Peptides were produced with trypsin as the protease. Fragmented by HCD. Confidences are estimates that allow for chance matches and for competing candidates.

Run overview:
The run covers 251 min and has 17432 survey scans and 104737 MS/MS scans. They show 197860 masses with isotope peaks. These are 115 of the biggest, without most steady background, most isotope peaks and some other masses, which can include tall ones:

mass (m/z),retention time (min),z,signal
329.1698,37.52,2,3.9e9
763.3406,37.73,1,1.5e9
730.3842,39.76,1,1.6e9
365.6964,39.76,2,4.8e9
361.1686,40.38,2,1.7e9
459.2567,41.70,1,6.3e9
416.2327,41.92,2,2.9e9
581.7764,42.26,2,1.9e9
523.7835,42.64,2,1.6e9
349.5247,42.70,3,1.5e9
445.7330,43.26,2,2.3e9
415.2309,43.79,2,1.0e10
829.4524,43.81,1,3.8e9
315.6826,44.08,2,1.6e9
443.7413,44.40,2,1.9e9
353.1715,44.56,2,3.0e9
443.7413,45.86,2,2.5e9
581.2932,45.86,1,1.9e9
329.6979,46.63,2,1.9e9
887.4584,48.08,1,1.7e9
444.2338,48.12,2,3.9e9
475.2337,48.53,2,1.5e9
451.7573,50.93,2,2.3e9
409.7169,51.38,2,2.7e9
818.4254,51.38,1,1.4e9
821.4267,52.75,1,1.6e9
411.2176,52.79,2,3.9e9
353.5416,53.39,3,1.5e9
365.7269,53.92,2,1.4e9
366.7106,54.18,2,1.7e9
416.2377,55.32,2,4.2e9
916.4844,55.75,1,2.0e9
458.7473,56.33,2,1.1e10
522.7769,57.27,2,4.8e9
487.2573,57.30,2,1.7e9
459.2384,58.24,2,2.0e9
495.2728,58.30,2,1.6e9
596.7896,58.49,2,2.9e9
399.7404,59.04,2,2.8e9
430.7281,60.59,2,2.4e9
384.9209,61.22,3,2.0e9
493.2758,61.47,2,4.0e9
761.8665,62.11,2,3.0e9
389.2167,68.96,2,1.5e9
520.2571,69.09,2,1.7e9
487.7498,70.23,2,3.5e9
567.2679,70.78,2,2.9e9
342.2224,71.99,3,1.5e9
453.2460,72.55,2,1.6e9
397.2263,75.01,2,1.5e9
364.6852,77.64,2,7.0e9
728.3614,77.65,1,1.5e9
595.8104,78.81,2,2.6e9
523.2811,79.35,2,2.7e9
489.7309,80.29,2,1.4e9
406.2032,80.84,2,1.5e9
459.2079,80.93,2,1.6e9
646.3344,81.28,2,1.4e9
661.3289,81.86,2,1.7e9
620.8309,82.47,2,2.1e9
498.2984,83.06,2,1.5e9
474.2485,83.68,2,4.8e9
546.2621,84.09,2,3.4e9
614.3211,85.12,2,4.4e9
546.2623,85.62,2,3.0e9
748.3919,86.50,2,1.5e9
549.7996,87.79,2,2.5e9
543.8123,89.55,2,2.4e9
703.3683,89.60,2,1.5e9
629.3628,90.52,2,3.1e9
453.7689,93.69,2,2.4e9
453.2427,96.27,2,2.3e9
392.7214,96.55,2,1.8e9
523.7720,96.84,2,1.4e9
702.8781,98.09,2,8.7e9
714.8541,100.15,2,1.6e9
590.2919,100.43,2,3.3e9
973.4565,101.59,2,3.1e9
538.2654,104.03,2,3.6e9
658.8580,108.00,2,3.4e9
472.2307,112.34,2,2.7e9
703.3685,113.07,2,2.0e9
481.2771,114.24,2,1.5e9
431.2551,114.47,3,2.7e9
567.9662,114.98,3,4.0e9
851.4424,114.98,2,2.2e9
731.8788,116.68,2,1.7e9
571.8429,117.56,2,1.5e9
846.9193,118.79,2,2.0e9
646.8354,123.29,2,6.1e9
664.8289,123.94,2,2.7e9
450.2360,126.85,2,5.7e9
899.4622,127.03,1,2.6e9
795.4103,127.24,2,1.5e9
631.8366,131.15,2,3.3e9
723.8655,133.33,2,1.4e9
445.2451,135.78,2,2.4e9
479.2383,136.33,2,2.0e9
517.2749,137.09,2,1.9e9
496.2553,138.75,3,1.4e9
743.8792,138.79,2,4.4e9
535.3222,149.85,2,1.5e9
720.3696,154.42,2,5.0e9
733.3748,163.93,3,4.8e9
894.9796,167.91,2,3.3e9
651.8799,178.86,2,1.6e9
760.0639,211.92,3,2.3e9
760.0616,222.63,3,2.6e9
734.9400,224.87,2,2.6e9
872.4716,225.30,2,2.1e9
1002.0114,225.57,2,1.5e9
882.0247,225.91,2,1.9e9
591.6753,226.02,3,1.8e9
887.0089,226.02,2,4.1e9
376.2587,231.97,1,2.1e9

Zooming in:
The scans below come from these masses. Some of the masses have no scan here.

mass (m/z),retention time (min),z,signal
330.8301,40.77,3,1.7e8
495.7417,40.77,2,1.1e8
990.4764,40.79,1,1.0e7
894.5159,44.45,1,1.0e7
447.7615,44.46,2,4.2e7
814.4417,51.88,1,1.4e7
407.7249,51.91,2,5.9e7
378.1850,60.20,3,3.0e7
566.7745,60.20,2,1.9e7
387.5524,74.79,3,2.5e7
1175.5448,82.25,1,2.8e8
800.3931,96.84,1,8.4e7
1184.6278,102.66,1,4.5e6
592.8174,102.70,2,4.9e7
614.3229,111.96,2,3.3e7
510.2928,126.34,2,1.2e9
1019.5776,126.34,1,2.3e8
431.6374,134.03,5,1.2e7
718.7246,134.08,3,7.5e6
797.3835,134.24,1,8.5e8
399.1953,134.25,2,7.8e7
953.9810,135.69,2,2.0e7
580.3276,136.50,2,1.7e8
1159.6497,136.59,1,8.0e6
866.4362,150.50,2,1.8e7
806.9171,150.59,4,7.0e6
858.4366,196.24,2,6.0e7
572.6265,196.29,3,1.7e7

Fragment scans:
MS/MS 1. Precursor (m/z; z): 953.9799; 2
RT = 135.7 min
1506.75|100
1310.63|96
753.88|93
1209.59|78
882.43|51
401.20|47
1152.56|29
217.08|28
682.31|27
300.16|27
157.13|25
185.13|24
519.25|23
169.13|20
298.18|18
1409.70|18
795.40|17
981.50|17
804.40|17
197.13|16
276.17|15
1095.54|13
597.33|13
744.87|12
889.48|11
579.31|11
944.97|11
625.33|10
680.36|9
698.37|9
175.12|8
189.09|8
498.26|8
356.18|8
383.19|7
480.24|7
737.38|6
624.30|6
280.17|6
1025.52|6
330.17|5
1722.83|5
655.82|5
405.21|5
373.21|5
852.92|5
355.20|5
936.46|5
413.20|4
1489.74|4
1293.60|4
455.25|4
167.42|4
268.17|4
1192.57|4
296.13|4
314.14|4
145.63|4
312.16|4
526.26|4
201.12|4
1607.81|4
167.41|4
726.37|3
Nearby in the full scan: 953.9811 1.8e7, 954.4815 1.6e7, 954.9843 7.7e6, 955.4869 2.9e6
Leading candidate: ALDTPVTGGNVSLYNETR
Probability correct: 99%
Annotated peaks:
a2+	157.13
internal-PV-CO	169.13
y1+	175.12
b2+	185.13
internal-DT-CO	189.09
internal-PV	197.13
internal-VT	201.12
internal-DT	217.08
y2+	276.17
internal-TPV-H2O	280.17
internal-DTP-H2O	296.13
internal-TPV	298.18
b3+	300.16
internal-LDT-H2O	312.16
internal-DTP	314.14
internal-LDT	330.17
internal-PVTG	355.20
a4+	373.21
b4-H2O+	383.19
b4+	401.20
y3+	405.21
internal-DTPV	413.20
b5-H2O+	480.24
b5+	498.26
y4+	519.25
internal-PVTGGN	526.26
b6-H2O+	579.31
b6+	597.33
y12++	655.82
b7-H2O+	680.36
y5+	682.31
b7+	698.37
b8-H2O+	737.38
y14-H2O++	744.87
y14++	753.88
y6+	795.40
y15++	804.40
y16-H2O++	852.92
y7+	882.43
prec-H2O++	944.97
y8+	981.50
b11+	1025.52
y9+	1095.54
y10+	1152.56
y11-NH3+	1192.57
y11+	1209.59
y12-NH3+	1293.60
y12+	1310.63
y13+	1409.70
y14-NH3+	1489.74
y14+	1506.75
y15+	1607.81
y16+	1722.83

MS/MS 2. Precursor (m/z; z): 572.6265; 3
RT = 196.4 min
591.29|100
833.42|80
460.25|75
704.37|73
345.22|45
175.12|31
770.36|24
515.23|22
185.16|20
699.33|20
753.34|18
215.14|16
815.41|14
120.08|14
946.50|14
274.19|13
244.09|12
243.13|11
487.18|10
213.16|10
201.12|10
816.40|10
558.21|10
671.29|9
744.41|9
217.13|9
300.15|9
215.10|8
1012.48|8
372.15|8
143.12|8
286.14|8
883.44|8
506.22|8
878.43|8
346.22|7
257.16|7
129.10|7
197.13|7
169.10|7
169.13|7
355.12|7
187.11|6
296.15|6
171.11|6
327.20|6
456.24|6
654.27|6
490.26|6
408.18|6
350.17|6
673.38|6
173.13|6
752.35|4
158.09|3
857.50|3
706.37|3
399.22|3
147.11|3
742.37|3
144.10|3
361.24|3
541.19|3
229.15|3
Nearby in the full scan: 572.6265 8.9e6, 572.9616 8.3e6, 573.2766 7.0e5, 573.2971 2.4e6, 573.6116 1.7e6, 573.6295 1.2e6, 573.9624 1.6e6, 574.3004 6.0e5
Leading candidate: LVNEQDAIEVMDALR
Probability correct: 99%
Annotated peaks:
y1-NH3+	158.09
y1+	175.12
a2+	185.16
b2+	213.16
internal-DAI	300.15
b3+	327.20
internal-NEQ	372.15
b4+	456.24
internal-NEQD	487.18
b6+	699.33
y6+	704.37
a7+	742.37
y13++	752.35
b7-NH3+	753.34
b7+	770.36
y7-H2O+	815.41
y7-H2O+ isotope	816.40
y7+	833.42
b8+	883.44
y8+	946.50
b9+	1012.48

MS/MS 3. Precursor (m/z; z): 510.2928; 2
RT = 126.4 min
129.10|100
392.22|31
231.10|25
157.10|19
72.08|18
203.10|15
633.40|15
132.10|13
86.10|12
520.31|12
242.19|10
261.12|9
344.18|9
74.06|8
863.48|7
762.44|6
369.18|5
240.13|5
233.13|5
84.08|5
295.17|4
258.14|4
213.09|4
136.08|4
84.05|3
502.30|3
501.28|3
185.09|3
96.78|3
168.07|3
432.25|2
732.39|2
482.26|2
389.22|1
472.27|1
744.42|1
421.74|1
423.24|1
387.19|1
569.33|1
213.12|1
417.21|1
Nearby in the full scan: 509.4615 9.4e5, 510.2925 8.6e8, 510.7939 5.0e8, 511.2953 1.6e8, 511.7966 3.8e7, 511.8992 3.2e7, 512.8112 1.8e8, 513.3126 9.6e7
Leading candidate: GVTEIKPYL
Probability correct: 99%
Annotated peaks:
imm V	72.08
imm T	74.06
imm E-H2O	84.05
imm K-NH3	84.08
imm L/I	86.10
a2+	129.10
y1+	132.10
imm Y	136.08
b2+	157.10
internal-TE-CO	203.10
internal-TE-H2O	213.09
internal-TE	231.10
internal-PY-CO	233.13
b3-H2O+	240.13
internal-IK	242.19
b3+	258.14
internal-PY	261.12
y2+	295.17
internal-TEI	344.18
b4-H2O+	369.18
b4+	387.19
internal-KPY	389.22
y3+	392.22
y7-H2O++	423.24
y7++	432.25
internal-TEIK	472.27
b5-H2O+	482.26
prec-H2O++	501.28
y4-H2O+	502.30
y4+	520.31
y5+	633.40
y6-H2O+	744.42
y6+	762.44
y7+	863.48

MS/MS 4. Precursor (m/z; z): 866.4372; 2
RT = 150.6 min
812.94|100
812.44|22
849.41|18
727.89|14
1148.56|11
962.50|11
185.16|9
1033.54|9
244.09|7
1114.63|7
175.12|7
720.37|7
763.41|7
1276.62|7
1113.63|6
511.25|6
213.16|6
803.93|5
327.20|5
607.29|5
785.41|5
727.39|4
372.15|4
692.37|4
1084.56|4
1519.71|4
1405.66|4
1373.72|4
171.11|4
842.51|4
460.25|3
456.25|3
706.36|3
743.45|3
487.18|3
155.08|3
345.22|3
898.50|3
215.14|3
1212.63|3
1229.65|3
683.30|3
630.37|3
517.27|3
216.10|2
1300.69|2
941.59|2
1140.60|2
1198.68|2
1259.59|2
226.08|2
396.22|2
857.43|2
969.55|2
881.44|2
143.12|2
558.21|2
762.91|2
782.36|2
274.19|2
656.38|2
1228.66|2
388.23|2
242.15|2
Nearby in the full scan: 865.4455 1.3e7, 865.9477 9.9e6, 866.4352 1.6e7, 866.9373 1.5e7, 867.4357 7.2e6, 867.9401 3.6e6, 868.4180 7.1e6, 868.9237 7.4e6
Relative to scan 2, the neutral mass is about 16.00 Da heavier. Recurring here: scan 2's b2+, b3+, b4+ and y1+. Moved by the same mass: that scan's y6+ to 720.37, y7+ to 849.41, y8+ to 962.50.
Leading candidate: LVNEQDAIEVM[Oxidation]DALR
Probability correct: 99%
Annotated peaks:
y1+	175.12
a2+	185.16
b2+	213.16
b3+	327.20
internal-NEQ	372.15
b4+	456.25
internal-NEQD	487.18
y9++	517.27
y6-CH4SO+	656.38
y6+	720.37
y7-CH4SO+	785.41
y7+	849.41
prec-H2O++	857.43
y8-CH4SO+	898.50
y8+	962.50
y9-CH4SO+	969.55
y9+	1033.54
y10-CH4SO+	1084.56
y10+	1148.56
y11-CH4SO+	1212.63
y11-NH3+	1259.59
y11+	1276.62
y12+	1405.66
y13+	1519.71

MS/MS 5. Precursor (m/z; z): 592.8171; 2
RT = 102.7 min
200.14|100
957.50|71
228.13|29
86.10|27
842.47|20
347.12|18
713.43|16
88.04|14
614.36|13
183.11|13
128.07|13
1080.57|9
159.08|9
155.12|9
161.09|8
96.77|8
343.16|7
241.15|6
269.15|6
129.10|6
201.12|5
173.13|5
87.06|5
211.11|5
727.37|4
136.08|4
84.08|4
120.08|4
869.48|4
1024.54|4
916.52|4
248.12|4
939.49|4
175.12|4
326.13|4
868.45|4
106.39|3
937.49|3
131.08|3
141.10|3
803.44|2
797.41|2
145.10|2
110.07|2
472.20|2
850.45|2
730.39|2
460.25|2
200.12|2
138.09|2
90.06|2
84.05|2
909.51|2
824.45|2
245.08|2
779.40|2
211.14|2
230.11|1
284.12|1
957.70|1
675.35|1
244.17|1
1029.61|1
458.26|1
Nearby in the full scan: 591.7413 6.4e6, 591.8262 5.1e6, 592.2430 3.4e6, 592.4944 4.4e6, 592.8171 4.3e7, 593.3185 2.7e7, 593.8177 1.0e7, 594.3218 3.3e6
Leading candidate: NLDEVRPISAA
Probability correct: 99%
Annotated peaks:
imm E-H2O	84.05
imm L/I	86.10
a1+	87.06
imm D	88.04
y1+	90.06
internal-SA-CO	131.08
internal-SA	159.08
y2+	161.09
internal-IS-CO	173.13
internal-IS-H2O	183.11
a2+	200.14
internal-IS	201.12
b2-NH3+	211.11
internal-PI	211.14
b2+	228.13
y3-H2O+	230.11
internal-DE	245.08
y3+	248.12
b3-NH3+	326.13
b3+	343.16
y5+	458.26
b8-H2O++	460.25
b4+	472.20
y6+	614.36
y7+	713.43
b6+	727.37
y8+	842.47
y9-H2O+	939.49
y9+	957.50
b9+	1024.54

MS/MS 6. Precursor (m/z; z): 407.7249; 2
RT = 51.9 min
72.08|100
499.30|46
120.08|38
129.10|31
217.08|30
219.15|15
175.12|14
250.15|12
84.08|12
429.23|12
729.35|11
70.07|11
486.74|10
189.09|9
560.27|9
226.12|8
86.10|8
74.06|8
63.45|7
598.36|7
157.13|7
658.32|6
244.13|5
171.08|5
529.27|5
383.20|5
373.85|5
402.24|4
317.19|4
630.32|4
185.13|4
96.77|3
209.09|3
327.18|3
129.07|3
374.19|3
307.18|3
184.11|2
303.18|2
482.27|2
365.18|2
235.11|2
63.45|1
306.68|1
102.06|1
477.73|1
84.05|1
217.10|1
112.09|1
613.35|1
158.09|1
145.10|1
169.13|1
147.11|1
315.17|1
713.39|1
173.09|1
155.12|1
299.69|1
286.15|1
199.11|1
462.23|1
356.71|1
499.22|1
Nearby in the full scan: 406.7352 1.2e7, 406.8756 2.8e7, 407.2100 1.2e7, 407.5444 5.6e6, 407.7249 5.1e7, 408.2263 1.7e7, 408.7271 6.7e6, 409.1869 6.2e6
Leading candidate: TDVPVQR
Probability correct: 99%
Annotated peaks:
imm P	70.07
imm V	72.08
a1+	74.06
imm Q-NH3	84.05
imm R-NH3	112.09
y1-NH3+	158.09
y1+	175.12
a2+	189.09
b2+	217.08
y4++	250.15
y2-NH3+	286.15
y5++	299.69
y2+	303.18
y3+	402.24
y4-NH3+	482.27
y4+	499.30
y5+	598.36
y6+	713.39

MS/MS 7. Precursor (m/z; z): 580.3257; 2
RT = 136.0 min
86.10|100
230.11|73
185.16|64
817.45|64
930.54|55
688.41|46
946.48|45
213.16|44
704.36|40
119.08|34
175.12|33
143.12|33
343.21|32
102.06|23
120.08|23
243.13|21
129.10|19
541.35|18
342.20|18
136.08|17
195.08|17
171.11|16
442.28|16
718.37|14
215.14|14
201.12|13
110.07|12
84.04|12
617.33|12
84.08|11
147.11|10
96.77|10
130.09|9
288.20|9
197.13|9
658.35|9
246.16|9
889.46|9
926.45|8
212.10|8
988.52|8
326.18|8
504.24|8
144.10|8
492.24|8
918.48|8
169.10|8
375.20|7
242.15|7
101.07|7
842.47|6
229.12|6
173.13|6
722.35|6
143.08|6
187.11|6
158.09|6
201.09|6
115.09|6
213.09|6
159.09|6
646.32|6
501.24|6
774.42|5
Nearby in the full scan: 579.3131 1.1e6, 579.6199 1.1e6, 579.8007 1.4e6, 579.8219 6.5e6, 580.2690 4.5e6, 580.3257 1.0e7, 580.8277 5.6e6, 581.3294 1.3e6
Leading candidate: TQLEFVVPAR
Probability correct: 99%
Annotated peaks:
imm E-H2O	84.04
imm L/I	86.10
imm Q	101.07
imm E	102.06
imm F	120.08
y1-NH3+	158.09
internal-PA	169.10
y1+	175.12
internal-VP	197.13
b2-H2O+	212.10
b2-NH3+	213.09
internal-LE-CO	215.14
b2+	230.11
internal-QL	242.15
internal-LE	243.13
y2+	246.16
y4+	442.28
y5+	541.35
y6+	688.41
b6+	718.37
b7+	817.45
y8+	930.54

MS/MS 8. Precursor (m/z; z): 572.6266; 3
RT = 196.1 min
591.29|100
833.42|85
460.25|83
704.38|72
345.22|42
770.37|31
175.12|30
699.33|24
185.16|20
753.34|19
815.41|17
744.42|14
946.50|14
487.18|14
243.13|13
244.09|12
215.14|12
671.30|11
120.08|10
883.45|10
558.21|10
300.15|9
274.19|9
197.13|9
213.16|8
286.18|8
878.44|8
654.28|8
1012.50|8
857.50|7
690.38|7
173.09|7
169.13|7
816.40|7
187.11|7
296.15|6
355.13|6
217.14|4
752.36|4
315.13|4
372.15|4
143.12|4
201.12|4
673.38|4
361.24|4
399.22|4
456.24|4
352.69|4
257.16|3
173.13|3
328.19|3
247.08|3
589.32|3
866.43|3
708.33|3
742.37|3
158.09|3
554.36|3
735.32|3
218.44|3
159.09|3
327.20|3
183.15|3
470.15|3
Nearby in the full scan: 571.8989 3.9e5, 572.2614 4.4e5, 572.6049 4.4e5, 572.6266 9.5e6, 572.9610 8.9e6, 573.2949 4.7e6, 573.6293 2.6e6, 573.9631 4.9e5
Same precursor as scan 2 and at about the same time. Shared peaks include scan 2's b7+, b8+, b9+, y1+, y6+, y7+, y8+ and y13++.
Leading candidate: LVNEQDAIEVMDALR
Probability correct: 99%
Annotated peaks:
y1-NH3+	158.09
y1+	175.12
a2+	185.16
b2+	213.16
internal-IE-CO	215.14
internal-IE	243.13
internal-NE	244.09
internal-MD	247.08
internal-DAI	300.15
internal-QDA	315.13
b3+	327.20
y6++	352.69
internal-NEQ	372.15
b4+	456.24
internal-NEQD	487.18
b6+	699.33
y6+	704.38
a7+	742.37
y13++	752.36
b7-NH3+	753.34
b7+	770.37
y7-H2O+	815.41
y7-NH3+	816.40
y7+	833.42
b8-NH3+	866.43
b8+	883.45
y8+	946.50
b9+	1012.50

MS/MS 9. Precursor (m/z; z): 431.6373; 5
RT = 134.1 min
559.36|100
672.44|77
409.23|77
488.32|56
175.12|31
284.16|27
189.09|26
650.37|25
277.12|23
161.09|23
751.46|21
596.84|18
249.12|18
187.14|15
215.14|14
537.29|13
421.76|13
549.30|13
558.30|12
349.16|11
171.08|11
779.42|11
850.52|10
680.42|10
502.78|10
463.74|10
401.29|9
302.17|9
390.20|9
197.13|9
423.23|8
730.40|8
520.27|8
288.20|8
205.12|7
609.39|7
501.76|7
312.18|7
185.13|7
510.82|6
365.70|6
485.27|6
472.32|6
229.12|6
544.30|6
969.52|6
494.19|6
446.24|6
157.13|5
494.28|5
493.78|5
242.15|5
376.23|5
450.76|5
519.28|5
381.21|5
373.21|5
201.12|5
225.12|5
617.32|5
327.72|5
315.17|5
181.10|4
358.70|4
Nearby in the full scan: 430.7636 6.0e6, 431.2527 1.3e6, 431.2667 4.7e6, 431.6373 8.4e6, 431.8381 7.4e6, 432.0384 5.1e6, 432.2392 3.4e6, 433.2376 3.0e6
Leading candidate: LTGLHAHIGSQIFELQPHR
Probability correct: 99%
Annotated peaks:
y1+	175.12
a2+	187.14
b2-H2O+	197.13
y3++	205.12
b2+	215.14
y2+	312.18
b7++	365.70
y6-H2O++	381.21
internal-IFE	390.20
y3+	409.23
b9++	450.76
y7++	463.74
b10-H2O++	485.27
y4-H2O+	519.28
y4-NH3+	520.27
y4+	537.29
b11-H2O++	549.30
b11++	558.30
y5+	650.37
b7+	730.40
y6+	779.42
b10-H2O+	969.52

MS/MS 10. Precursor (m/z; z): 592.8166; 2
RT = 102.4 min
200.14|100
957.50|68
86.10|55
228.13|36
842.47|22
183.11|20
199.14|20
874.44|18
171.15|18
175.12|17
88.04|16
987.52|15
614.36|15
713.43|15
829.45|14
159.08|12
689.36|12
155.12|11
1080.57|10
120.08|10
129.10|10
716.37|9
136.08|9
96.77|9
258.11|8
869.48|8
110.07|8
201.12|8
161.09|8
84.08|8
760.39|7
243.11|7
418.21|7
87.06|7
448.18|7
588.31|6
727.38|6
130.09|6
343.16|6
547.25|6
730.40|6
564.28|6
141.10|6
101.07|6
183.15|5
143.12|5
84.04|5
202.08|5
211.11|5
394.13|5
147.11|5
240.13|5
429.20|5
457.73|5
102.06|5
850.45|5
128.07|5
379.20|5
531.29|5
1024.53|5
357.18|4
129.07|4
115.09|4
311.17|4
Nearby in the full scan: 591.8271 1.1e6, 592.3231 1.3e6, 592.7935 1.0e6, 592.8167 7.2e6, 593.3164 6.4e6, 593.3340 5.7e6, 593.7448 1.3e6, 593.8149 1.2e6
The same precursor as scan 5 and at about the same time. The peaks in common include scan 5's b3+, b6+, b9+, y2+, y6+, y7+, y8+ and y9+.
Leading candidate: NLDEVRPISAA
Probability correct: 99%
Annotated peaks:
imm E-H2O	84.04
imm L/I	86.10
a1+	87.06
imm D	88.04
imm E	102.06
internal-SA	159.08
y2+	161.09
internal-IS-H2O	183.11
a2+	200.14
internal-IS	201.12
b2-NH3+	211.11
b2+	228.13
b3+	343.16
y6+	614.36
y7+	713.43
b6+	727.38
y8+	842.47
y9+	957.50
b9+	1024.53

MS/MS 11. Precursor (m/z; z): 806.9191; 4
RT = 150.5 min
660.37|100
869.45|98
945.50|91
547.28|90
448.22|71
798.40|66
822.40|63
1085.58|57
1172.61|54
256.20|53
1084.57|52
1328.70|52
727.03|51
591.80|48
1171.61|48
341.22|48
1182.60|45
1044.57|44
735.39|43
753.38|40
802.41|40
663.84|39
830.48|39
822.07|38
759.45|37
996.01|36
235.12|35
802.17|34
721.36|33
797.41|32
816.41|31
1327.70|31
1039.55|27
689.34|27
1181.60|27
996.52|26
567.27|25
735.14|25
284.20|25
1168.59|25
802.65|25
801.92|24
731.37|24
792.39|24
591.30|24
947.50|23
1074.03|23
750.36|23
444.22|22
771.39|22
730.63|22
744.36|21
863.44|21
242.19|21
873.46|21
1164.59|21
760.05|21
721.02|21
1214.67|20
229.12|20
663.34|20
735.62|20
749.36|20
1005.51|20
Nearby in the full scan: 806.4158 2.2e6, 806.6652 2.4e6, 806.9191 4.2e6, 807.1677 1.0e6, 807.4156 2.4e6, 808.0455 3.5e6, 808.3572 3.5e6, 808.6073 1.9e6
Leading candidate: EGVPHTVIVDNAGGHLMQHGQVDAVIVGTDR with an M+3 precursor
Probability correct: 65%
Could also be: EGVPHTVIVDNAGGHLMQ[Deamidated]HGQVDAVIVGTDR with an M+2 precursor 10%; EGVPHTVIVDNAGGHLMQHGQ[Deamidated]VDAVIVGTDR with an M+2 precursor 5%; EGVPHTVIVDN[Deamidated]AGGHLMQHGQVDAVIVGTDR with an M+2 precursor 5%
Annotated peaks, taking the likeliest candidate:
internal-AVI	284.20
y4+	448.22
y5+	547.28
y6+	660.37
y8+	830.48
y9+	945.50
y10+	1044.57

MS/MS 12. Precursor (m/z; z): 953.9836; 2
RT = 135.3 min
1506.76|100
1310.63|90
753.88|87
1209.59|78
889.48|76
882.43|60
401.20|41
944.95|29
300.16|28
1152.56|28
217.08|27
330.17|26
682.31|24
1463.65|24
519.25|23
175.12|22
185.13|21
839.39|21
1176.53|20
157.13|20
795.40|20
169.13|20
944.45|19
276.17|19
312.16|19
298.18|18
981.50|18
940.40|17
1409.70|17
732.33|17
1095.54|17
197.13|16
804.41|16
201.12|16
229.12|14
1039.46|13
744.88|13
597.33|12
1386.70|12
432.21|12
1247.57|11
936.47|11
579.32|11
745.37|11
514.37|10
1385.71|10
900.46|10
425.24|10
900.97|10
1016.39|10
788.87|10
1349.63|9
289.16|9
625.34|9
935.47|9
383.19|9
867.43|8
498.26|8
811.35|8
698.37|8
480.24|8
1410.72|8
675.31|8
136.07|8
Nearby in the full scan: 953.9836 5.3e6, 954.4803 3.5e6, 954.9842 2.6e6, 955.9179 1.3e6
Same precursor as scan 1 and at about the same time. Recurring here: that scan's y9+, y10+, y11+, y12+, y13+, y14+, y14++ and y15++.
Leading candidate: ALDTPVTGGNVSLYNETR
Probability correct: 99%
Annotated peaks:
imm Y	136.07
a2+	157.13
internal-PV-CO	169.13
y1+	175.12
b2+	185.13
internal-PV	197.13
internal-VT	201.12
internal-DT	217.08
internal-LD	229.12
y2+	276.17
internal-TPV	298.18
b3+	300.16
internal-LDT-H2O	312.16
internal-LDT	330.17
b4-H2O+	383.19
b4+	401.20
b5-H2O+	480.24
b5+	498.26
y4+	519.25
b6-H2O+	579.32
b6+	597.33
y5+	682.31
b7+	698.37
y14-H2O++	744.88
y14-NH3++	745.37
y14++	753.88
y6+	795.40
y15++	804.41
y7+	882.43
y8+	981.50
y9+	1095.54
y10+	1152.56
y11+	1209.59
y12+	1310.63
y13+	1409.70
y13+ isotope	1410.72
y14+	1506.76

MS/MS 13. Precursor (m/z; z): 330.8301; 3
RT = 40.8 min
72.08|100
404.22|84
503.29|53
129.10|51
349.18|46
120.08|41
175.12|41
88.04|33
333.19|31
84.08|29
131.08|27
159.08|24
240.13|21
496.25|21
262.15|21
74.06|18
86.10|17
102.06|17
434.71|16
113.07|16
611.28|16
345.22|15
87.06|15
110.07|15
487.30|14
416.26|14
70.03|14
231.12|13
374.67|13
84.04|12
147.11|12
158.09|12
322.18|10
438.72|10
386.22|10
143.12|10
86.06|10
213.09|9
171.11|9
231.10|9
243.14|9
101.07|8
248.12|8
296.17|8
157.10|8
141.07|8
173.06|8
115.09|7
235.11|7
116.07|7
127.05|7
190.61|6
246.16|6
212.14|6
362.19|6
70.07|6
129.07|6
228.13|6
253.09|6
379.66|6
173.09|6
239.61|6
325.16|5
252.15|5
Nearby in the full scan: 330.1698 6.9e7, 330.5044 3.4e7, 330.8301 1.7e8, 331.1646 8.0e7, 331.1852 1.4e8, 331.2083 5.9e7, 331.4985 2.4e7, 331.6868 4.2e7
Leading candidate: NKHDFSSR
Probability correct: 99%
Annotated peaks:
imm K-NH3	84.08
a1+	87.06
imm D	88.04
imm H	110.07
b2-H2O++	113.07
imm F	120.08
y1-NH3+	158.09
y1+	175.12
b3++	190.61
b4-NH3++	239.61
b2+	243.14
b4++	248.12
y2+	262.15
prec-NH3+++	325.16
y3+	349.18
b3-H2O+	362.19
y6++	374.67
y7++	438.72
y4+	496.25
y5+	611.28

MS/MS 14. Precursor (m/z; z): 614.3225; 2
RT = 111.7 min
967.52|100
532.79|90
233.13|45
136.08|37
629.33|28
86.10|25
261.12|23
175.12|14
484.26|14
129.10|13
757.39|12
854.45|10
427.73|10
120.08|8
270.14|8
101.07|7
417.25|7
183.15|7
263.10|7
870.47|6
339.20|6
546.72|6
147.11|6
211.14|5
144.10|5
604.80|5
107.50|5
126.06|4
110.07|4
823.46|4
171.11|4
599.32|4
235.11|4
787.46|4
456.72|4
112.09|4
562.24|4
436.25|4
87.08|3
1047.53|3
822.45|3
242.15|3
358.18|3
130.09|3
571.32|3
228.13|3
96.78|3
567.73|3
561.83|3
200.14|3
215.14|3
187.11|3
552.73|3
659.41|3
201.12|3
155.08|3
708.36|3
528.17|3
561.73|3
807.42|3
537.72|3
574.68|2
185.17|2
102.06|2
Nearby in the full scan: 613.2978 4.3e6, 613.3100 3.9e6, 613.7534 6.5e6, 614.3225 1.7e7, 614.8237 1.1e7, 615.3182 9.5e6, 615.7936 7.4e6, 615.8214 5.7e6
Leading candidate: YPPLQPDIER
Probability correct: 99%
Annotated peaks:
imm L/I	86.10
imm Q	101.07
imm E	102.06
imm R-NH3	112.09
imm Y	136.08
y1+	175.12
internal-PL-CO	183.15
internal-PL	211.14
a2+	233.13
internal-LQ	242.15
b2+	261.12
internal-PLQ	339.20
b3+	358.18
y3+	417.25
internal-PPLQ	436.25
y8++	484.26
y9++	532.79
a5+	571.32
b5+	599.32
y5+	629.33
y6+	757.39
y7+	870.47
y8+	967.52

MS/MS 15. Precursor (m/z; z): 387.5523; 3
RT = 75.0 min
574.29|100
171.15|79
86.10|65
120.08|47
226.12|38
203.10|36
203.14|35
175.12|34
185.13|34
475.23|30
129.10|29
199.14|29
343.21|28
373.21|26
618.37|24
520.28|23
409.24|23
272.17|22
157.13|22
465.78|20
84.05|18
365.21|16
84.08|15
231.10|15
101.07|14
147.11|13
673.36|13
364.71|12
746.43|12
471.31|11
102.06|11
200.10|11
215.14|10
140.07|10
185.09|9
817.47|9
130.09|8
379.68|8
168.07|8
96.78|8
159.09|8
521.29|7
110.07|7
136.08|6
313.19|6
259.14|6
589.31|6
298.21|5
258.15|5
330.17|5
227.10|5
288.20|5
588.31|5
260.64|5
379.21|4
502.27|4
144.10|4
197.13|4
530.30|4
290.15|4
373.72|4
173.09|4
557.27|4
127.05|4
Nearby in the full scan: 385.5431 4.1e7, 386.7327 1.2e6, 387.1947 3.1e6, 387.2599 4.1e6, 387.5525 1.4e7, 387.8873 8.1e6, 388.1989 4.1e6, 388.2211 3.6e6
Leading candidate: TQ[Deamidated]LEFVVPAR
Probability correct: 25%
Could also be: RGMIIERER with an M+1 precursor 15%
Annotated peaks, taking the likeliest candidate:
imm E-H2O	84.05
imm L/I	86.10
imm E	102.06
imm F	120.08
y1+	175.12
a2+	203.10
b2+	231.10
y3+	343.21
y7++	409.24
y8++	465.78
y9-H2O++	521.29
y9++	530.30
y7+	817.47

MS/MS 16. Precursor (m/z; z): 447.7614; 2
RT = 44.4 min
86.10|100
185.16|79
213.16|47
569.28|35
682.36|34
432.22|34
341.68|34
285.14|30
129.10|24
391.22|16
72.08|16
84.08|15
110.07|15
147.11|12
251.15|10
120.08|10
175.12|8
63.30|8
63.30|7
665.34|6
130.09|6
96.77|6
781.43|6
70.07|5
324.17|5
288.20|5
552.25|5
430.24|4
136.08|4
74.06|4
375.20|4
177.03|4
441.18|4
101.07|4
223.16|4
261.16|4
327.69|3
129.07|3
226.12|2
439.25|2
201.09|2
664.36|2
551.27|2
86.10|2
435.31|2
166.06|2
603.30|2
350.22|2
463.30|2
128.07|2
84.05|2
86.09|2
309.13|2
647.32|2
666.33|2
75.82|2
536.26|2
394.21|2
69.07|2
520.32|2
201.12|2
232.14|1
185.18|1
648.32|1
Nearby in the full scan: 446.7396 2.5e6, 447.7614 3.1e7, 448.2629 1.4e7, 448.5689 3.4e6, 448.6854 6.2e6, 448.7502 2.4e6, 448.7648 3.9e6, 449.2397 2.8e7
Leading candidate: IVLHGNNK
Probability correct: 99%
Annotated peaks:
imm V	72.08
imm K-NH3	84.08
imm L/I	86.10
imm H	110.07
y1-H2O+	129.10
y1-NH3+	130.09
y1+	147.11
a2+	185.16
b2+	213.16
internal-LH-CO	223.16
internal-LH	251.15
y2+	261.16
y5++	285.14
internal-HGN	309.13
y6++	341.68
internal-VLH	350.22
y3+	375.20
y7++	391.22
y4+	432.22
a4+	435.31
prec-NH3++	439.25
b4+	463.30
b5+	520.32
y5-NH3+	552.25
y5+	569.28
y6-NH3+	665.34
y6-NH3+ isotope	666.33
y6+	682.36
y7+	781.43

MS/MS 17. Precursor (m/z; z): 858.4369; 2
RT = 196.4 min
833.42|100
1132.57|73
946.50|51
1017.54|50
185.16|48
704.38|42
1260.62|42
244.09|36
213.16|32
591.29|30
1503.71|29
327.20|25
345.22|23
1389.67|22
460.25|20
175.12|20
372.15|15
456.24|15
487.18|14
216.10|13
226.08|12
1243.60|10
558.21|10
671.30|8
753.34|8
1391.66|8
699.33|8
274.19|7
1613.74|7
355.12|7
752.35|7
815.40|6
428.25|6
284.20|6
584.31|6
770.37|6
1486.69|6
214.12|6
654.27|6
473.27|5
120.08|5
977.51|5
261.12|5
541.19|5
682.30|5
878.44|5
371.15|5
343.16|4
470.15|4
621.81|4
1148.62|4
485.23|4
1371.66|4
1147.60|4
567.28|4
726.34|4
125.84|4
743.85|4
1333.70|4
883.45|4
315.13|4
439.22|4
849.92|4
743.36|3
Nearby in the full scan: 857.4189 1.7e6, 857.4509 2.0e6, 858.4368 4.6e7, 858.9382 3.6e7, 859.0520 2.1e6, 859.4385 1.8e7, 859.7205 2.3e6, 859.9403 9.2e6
Same neutral mass as scan 8, at another charge and at about the same time. Shared peaks include that scan's b6+, b7+, b8+, y1+, y6+, y7+, y8+ and y13++.
Leading candidate: LVNEQDAIEVMDALR
Probability correct: 99%
Annotated peaks:
y1+	175.12
a2+	185.16
b2+	213.16
internal-VN	214.12
internal-NE-CO	216.10
internal-NE-H2O	226.08
internal-NE	244.09
internal-QDA	315.13
b3+	327.20
internal-VNE	343.16
internal-NEQ	372.15
a4+	428.25
b4-NH3+	439.22
b4+	456.24
internal-NEQD	487.18
b5-NH3+	567.28
b5+	584.31
y11-H2O++	621.81
b6-NH3+	682.30
b6+	699.33
y6+	704.38
y13-NH3++	743.85
y13++	752.35
b7-NH3+	753.34
b7+	770.37
y7-H2O+	815.40
y7+	833.42
prec-NH3++	849.92
b8+	883.45
y8+	946.50
y9+	1017.54
y10+	1132.57
y11-NH3+	1243.60
y11+	1260.62
y12-H2O+	1371.66
y12+	1389.67
y13-NH3+	1486.69
y13+	1503.71

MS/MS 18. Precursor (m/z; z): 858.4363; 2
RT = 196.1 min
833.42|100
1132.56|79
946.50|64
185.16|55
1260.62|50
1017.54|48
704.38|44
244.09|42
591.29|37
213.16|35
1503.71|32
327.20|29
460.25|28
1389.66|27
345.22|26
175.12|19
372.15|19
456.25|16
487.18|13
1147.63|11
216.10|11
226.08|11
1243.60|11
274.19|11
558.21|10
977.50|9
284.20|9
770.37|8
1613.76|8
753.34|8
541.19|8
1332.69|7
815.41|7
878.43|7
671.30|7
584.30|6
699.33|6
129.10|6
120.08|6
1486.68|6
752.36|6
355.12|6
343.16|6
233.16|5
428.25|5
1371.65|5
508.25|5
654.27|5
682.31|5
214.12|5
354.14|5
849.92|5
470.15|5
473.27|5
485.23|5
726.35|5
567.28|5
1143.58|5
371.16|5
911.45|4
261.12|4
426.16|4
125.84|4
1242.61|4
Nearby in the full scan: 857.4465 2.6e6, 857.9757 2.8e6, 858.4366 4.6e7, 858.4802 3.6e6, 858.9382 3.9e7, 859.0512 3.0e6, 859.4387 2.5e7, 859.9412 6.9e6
Same neutral mass as scan 8, at another charge and at about the same time. Recurring here: that scan's b4+, b6+, b7+, y1+, y6+, y7+, y8+ and y13++.
Leading candidate: LVNEQDAIEVMDALR
Probability correct: 99%
Annotated peaks:
y1+	175.12
a2+	185.16
b2+	213.16
internal-VN	214.12
internal-NE-CO	216.10
internal-NE-H2O	226.08
internal-NE	244.09
b3+	327.20
internal-VNE	343.16
internal-NEQ-H2O	354.14
internal-NEQ	372.15
a4+	428.25
b4+	456.25
internal-NEQD	487.18
b5-NH3+	567.28
b5+	584.30
b6-NH3+	682.31
b6+	699.33
y6+	704.38
y13++	752.36
b7-NH3+	753.34
b7+	770.37
y7-H2O+	815.41
y7+	833.42
prec-NH3++	849.92
y8+	946.50
y9+	1017.54
y10+	1132.56
b11+	1242.61
y11-NH3+	1243.60
y11+	1260.62
y12-H2O+	1371.65
y12+	1389.66
y13-NH3+	1486.68
y13+	1503.71

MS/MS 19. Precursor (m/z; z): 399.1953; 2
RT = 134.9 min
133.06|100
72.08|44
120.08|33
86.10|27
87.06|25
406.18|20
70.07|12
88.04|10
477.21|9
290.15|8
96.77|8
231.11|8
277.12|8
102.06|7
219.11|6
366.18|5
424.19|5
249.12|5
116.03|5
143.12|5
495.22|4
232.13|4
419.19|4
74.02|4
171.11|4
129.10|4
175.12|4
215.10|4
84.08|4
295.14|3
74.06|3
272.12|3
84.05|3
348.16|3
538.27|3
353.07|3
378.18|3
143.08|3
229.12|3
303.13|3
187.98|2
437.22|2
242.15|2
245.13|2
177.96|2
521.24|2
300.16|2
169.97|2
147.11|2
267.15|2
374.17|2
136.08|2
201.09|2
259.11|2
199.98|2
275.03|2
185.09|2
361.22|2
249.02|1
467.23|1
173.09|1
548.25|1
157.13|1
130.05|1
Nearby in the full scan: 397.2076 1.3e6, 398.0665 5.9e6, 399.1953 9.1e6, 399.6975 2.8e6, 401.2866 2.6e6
Leading candidate: EFFAAVN
Probability correct: 85%
Annotated peaks:
imm V	72.08
imm E-H2O	84.05
imm N	87.06
a1+	102.06
y1-NH3+	116.03
imm F	120.08
y1+	133.06
internal-AA	143.08
internal-AV-CO	143.12
internal-AV	171.11
y2-NH3+	215.10
internal-FA	219.11
y2+	232.13
internal-AAV	242.15
a2+	249.12
b2-H2O+	259.11
internal-FF-CO	267.15
b2+	277.12
internal-FAA	290.15
internal-FF	295.14
internal-FFA	366.18
b3-H2O+	406.18
b3+	424.19
internal-FFAA	437.22
a4+	467.23
b4-H2O+	477.21
b4+	495.22
b5-H2O+	548.25

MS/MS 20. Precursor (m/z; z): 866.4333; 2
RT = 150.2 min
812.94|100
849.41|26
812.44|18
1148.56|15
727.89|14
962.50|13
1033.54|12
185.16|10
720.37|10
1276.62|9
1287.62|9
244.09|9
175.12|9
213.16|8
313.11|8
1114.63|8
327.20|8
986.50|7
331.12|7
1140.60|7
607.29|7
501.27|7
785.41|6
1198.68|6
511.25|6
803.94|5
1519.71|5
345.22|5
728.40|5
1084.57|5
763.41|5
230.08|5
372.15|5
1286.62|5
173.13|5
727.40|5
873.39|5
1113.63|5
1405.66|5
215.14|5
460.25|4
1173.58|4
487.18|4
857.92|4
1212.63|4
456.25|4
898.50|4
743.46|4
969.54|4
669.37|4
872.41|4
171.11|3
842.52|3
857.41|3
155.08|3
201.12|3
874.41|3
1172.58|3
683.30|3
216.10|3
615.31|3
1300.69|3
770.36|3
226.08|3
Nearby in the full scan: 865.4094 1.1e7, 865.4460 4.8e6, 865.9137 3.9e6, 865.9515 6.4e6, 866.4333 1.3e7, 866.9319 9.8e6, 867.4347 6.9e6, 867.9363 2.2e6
The same precursor as scan 4 and at about the same time. The peaks in common include scan 4's y6+, y7+, y8+, y9+, y10+, y11+, y12+ and y13+.
Leading candidate: LVNEQDAIEVM[Oxidation]DALR
Probability correct: 99%
Annotated peaks:
y1+	175.12
a2+	185.16
b2+	213.16
b3+	327.20
internal-NEQ	372.15
b4+	456.25
internal-NEQD	487.18
y6+	720.37
b7+	770.36
y7-CH4SO+	785.41
y7+	849.41
prec-NH3++	857.92
y8-CH4SO+	898.50
y8+	962.50
y9-CH4SO+	969.54
y9+	1033.54
y10-CH4SO+	1084.57
y10+	1148.56
y11-CH4SO+	1212.63
y11+	1276.62
y12+	1405.66
y13+	1519.71

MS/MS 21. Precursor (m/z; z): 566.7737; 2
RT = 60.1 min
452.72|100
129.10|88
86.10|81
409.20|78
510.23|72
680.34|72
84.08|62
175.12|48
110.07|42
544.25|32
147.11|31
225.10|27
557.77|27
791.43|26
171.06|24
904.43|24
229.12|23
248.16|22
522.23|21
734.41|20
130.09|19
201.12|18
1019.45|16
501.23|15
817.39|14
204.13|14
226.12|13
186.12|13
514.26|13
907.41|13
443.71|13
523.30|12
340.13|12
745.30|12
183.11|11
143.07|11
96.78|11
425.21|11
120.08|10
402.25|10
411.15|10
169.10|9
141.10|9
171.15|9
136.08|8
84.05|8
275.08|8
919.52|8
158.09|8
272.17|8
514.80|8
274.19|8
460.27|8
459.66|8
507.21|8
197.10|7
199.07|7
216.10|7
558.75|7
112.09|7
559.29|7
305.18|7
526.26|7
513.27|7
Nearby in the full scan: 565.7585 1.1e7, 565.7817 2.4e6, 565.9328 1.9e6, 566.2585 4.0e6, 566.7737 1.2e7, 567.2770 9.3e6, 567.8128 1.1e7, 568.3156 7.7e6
Leading candidate: IDSHDYQVR
Probability correct: 99%
Annotated peaks:
imm Q-NH3	84.05
imm L/I	86.10
imm H	110.07
imm R-NH3	112.09
imm Y	136.08
y1-NH3+	158.09
y1+	175.12
internal-SH-CO	197.10
a2+	201.12
internal-SH	225.10
b2+	229.12
y2+	274.19
internal-DSH	340.13
y3+	402.25
y6++	409.20
y7-H2O++	443.71
y7++	452.72
y8-H2O++	501.23
y8++	510.23
prec-H2O++	557.77
y5+	680.34
y6+	817.39
y7+	904.43
y8+	1019.45

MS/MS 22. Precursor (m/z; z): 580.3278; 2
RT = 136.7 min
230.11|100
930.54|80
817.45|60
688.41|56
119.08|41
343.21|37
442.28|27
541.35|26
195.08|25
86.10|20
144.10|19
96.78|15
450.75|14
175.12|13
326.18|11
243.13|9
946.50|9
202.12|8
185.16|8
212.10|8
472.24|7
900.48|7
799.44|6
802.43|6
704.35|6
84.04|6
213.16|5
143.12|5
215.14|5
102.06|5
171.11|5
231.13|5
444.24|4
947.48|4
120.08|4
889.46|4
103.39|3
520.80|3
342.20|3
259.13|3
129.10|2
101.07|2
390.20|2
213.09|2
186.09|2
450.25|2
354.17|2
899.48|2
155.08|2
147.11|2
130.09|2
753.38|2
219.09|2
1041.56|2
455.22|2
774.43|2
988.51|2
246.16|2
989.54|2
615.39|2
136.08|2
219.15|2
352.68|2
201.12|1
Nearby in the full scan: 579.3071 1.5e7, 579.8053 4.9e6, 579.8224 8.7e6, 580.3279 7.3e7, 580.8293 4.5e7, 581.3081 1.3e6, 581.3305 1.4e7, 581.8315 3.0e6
Same precursor as scan 7. The peaks in common include that scan's b2+, b7+, y1+, y2+, y4+, y5+, y6+ and y8+.
Leading candidate: TQLEFVVPAR
Probability correct: 99%
Annotated peaks:
imm E-H2O	84.04
imm L/I	86.10
imm Q	101.07
imm E	102.06
imm F	120.08
y1+	175.12
a2+	202.12
b2-H2O+	212.10
b2-NH3+	213.09
internal-LE-CO	215.14
b2+	230.11
internal-LE	243.13
y2+	246.16
internal-LEF	390.20
y4+	442.28
a4+	444.24
b4-NH3+	455.22
b4+	472.24
y9-H2O++	520.80
y5+	541.35
y6+	688.41
b7-H2O+	799.44
b7+	817.45
y8+	930.54

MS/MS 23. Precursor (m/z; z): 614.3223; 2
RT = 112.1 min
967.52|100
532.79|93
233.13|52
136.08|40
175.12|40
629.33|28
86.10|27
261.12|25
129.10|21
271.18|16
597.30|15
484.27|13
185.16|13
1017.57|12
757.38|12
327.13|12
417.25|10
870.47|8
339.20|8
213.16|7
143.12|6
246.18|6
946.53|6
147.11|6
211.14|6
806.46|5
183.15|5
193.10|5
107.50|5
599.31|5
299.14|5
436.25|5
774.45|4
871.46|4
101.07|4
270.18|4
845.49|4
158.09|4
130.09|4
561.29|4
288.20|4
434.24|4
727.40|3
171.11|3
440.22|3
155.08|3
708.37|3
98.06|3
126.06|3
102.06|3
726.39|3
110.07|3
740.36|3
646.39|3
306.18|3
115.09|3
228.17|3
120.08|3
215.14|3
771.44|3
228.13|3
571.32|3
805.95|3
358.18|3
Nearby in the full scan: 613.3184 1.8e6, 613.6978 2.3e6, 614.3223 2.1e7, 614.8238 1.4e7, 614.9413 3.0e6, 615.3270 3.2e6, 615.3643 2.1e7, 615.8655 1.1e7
The same precursor as scan 14 and at about the same time. Recurring here: scan 14's y1+, y3+, y5+, y6+, y7+, y8+, y8++ and y9++.
Leading candidate: YPPLQPDIER
Probability correct: 99%
Annotated peaks:
imm L/I	86.10
imm Q	101.07
imm E	102.06
imm Y	136.08
y1-NH3+	158.09
y1+	175.12
internal-PL-CO	183.15
internal-PL	211.14
a2+	233.13
b2+	261.12
internal-PLQ	339.20
b3+	358.18
y3+	417.25
internal-PPLQ	436.25
y8++	484.27
y9++	532.79
a5+	571.32
b5+	599.31
y5+	629.33
y6-NH3+	740.36
y6+	757.38
y7+	870.47
y7+ isotope	871.46
y8+	967.52

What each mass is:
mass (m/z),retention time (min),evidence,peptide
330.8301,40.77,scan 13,NKHDFSSR
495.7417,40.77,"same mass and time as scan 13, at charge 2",NKHDFSSR
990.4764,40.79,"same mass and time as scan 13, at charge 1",NKHDFSSR
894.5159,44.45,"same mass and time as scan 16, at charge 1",IVLHGNNK
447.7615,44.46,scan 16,IVLHGNNK
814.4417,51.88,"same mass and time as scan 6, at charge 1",TDVPVQR
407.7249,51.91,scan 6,TDVPVQR
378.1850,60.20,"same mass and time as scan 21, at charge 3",IDSHDYQVR
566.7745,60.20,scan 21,IDSHDYQVR
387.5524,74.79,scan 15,TQ[Deamidated]LEFVVPAR (only a guess)
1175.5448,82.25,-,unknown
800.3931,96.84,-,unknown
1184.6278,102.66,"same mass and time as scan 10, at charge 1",NLDEVRPISAA
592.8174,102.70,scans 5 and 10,NLDEVRPISAA
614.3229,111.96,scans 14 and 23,YPPLQPDIER
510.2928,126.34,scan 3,GVTEIKPYL
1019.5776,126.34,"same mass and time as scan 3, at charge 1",GVTEIKPYL
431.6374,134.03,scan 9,LTGLHAHIGSQIFELQPHR
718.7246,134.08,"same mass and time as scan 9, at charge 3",LTGLHAHIGSQIFELQPHR
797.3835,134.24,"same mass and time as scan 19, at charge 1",EFFAAVN
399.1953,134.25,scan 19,EFFAAVN
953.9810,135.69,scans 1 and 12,ALDTPVTGGNVSLYNETR
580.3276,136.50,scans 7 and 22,TQLEFVVPAR
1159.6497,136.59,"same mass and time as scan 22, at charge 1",TQLEFVVPAR
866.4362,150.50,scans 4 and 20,LVNEQDAIEVM[Oxidation]DALR
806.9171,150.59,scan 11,EGVPHTVIVDNAGGHLMQHGQVDAVIVGTDR with an M+3 precursor (uncertain)
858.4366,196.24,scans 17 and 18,LVNEQDAIEVMDALR
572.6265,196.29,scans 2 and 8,LVNEQDAIEVMDALR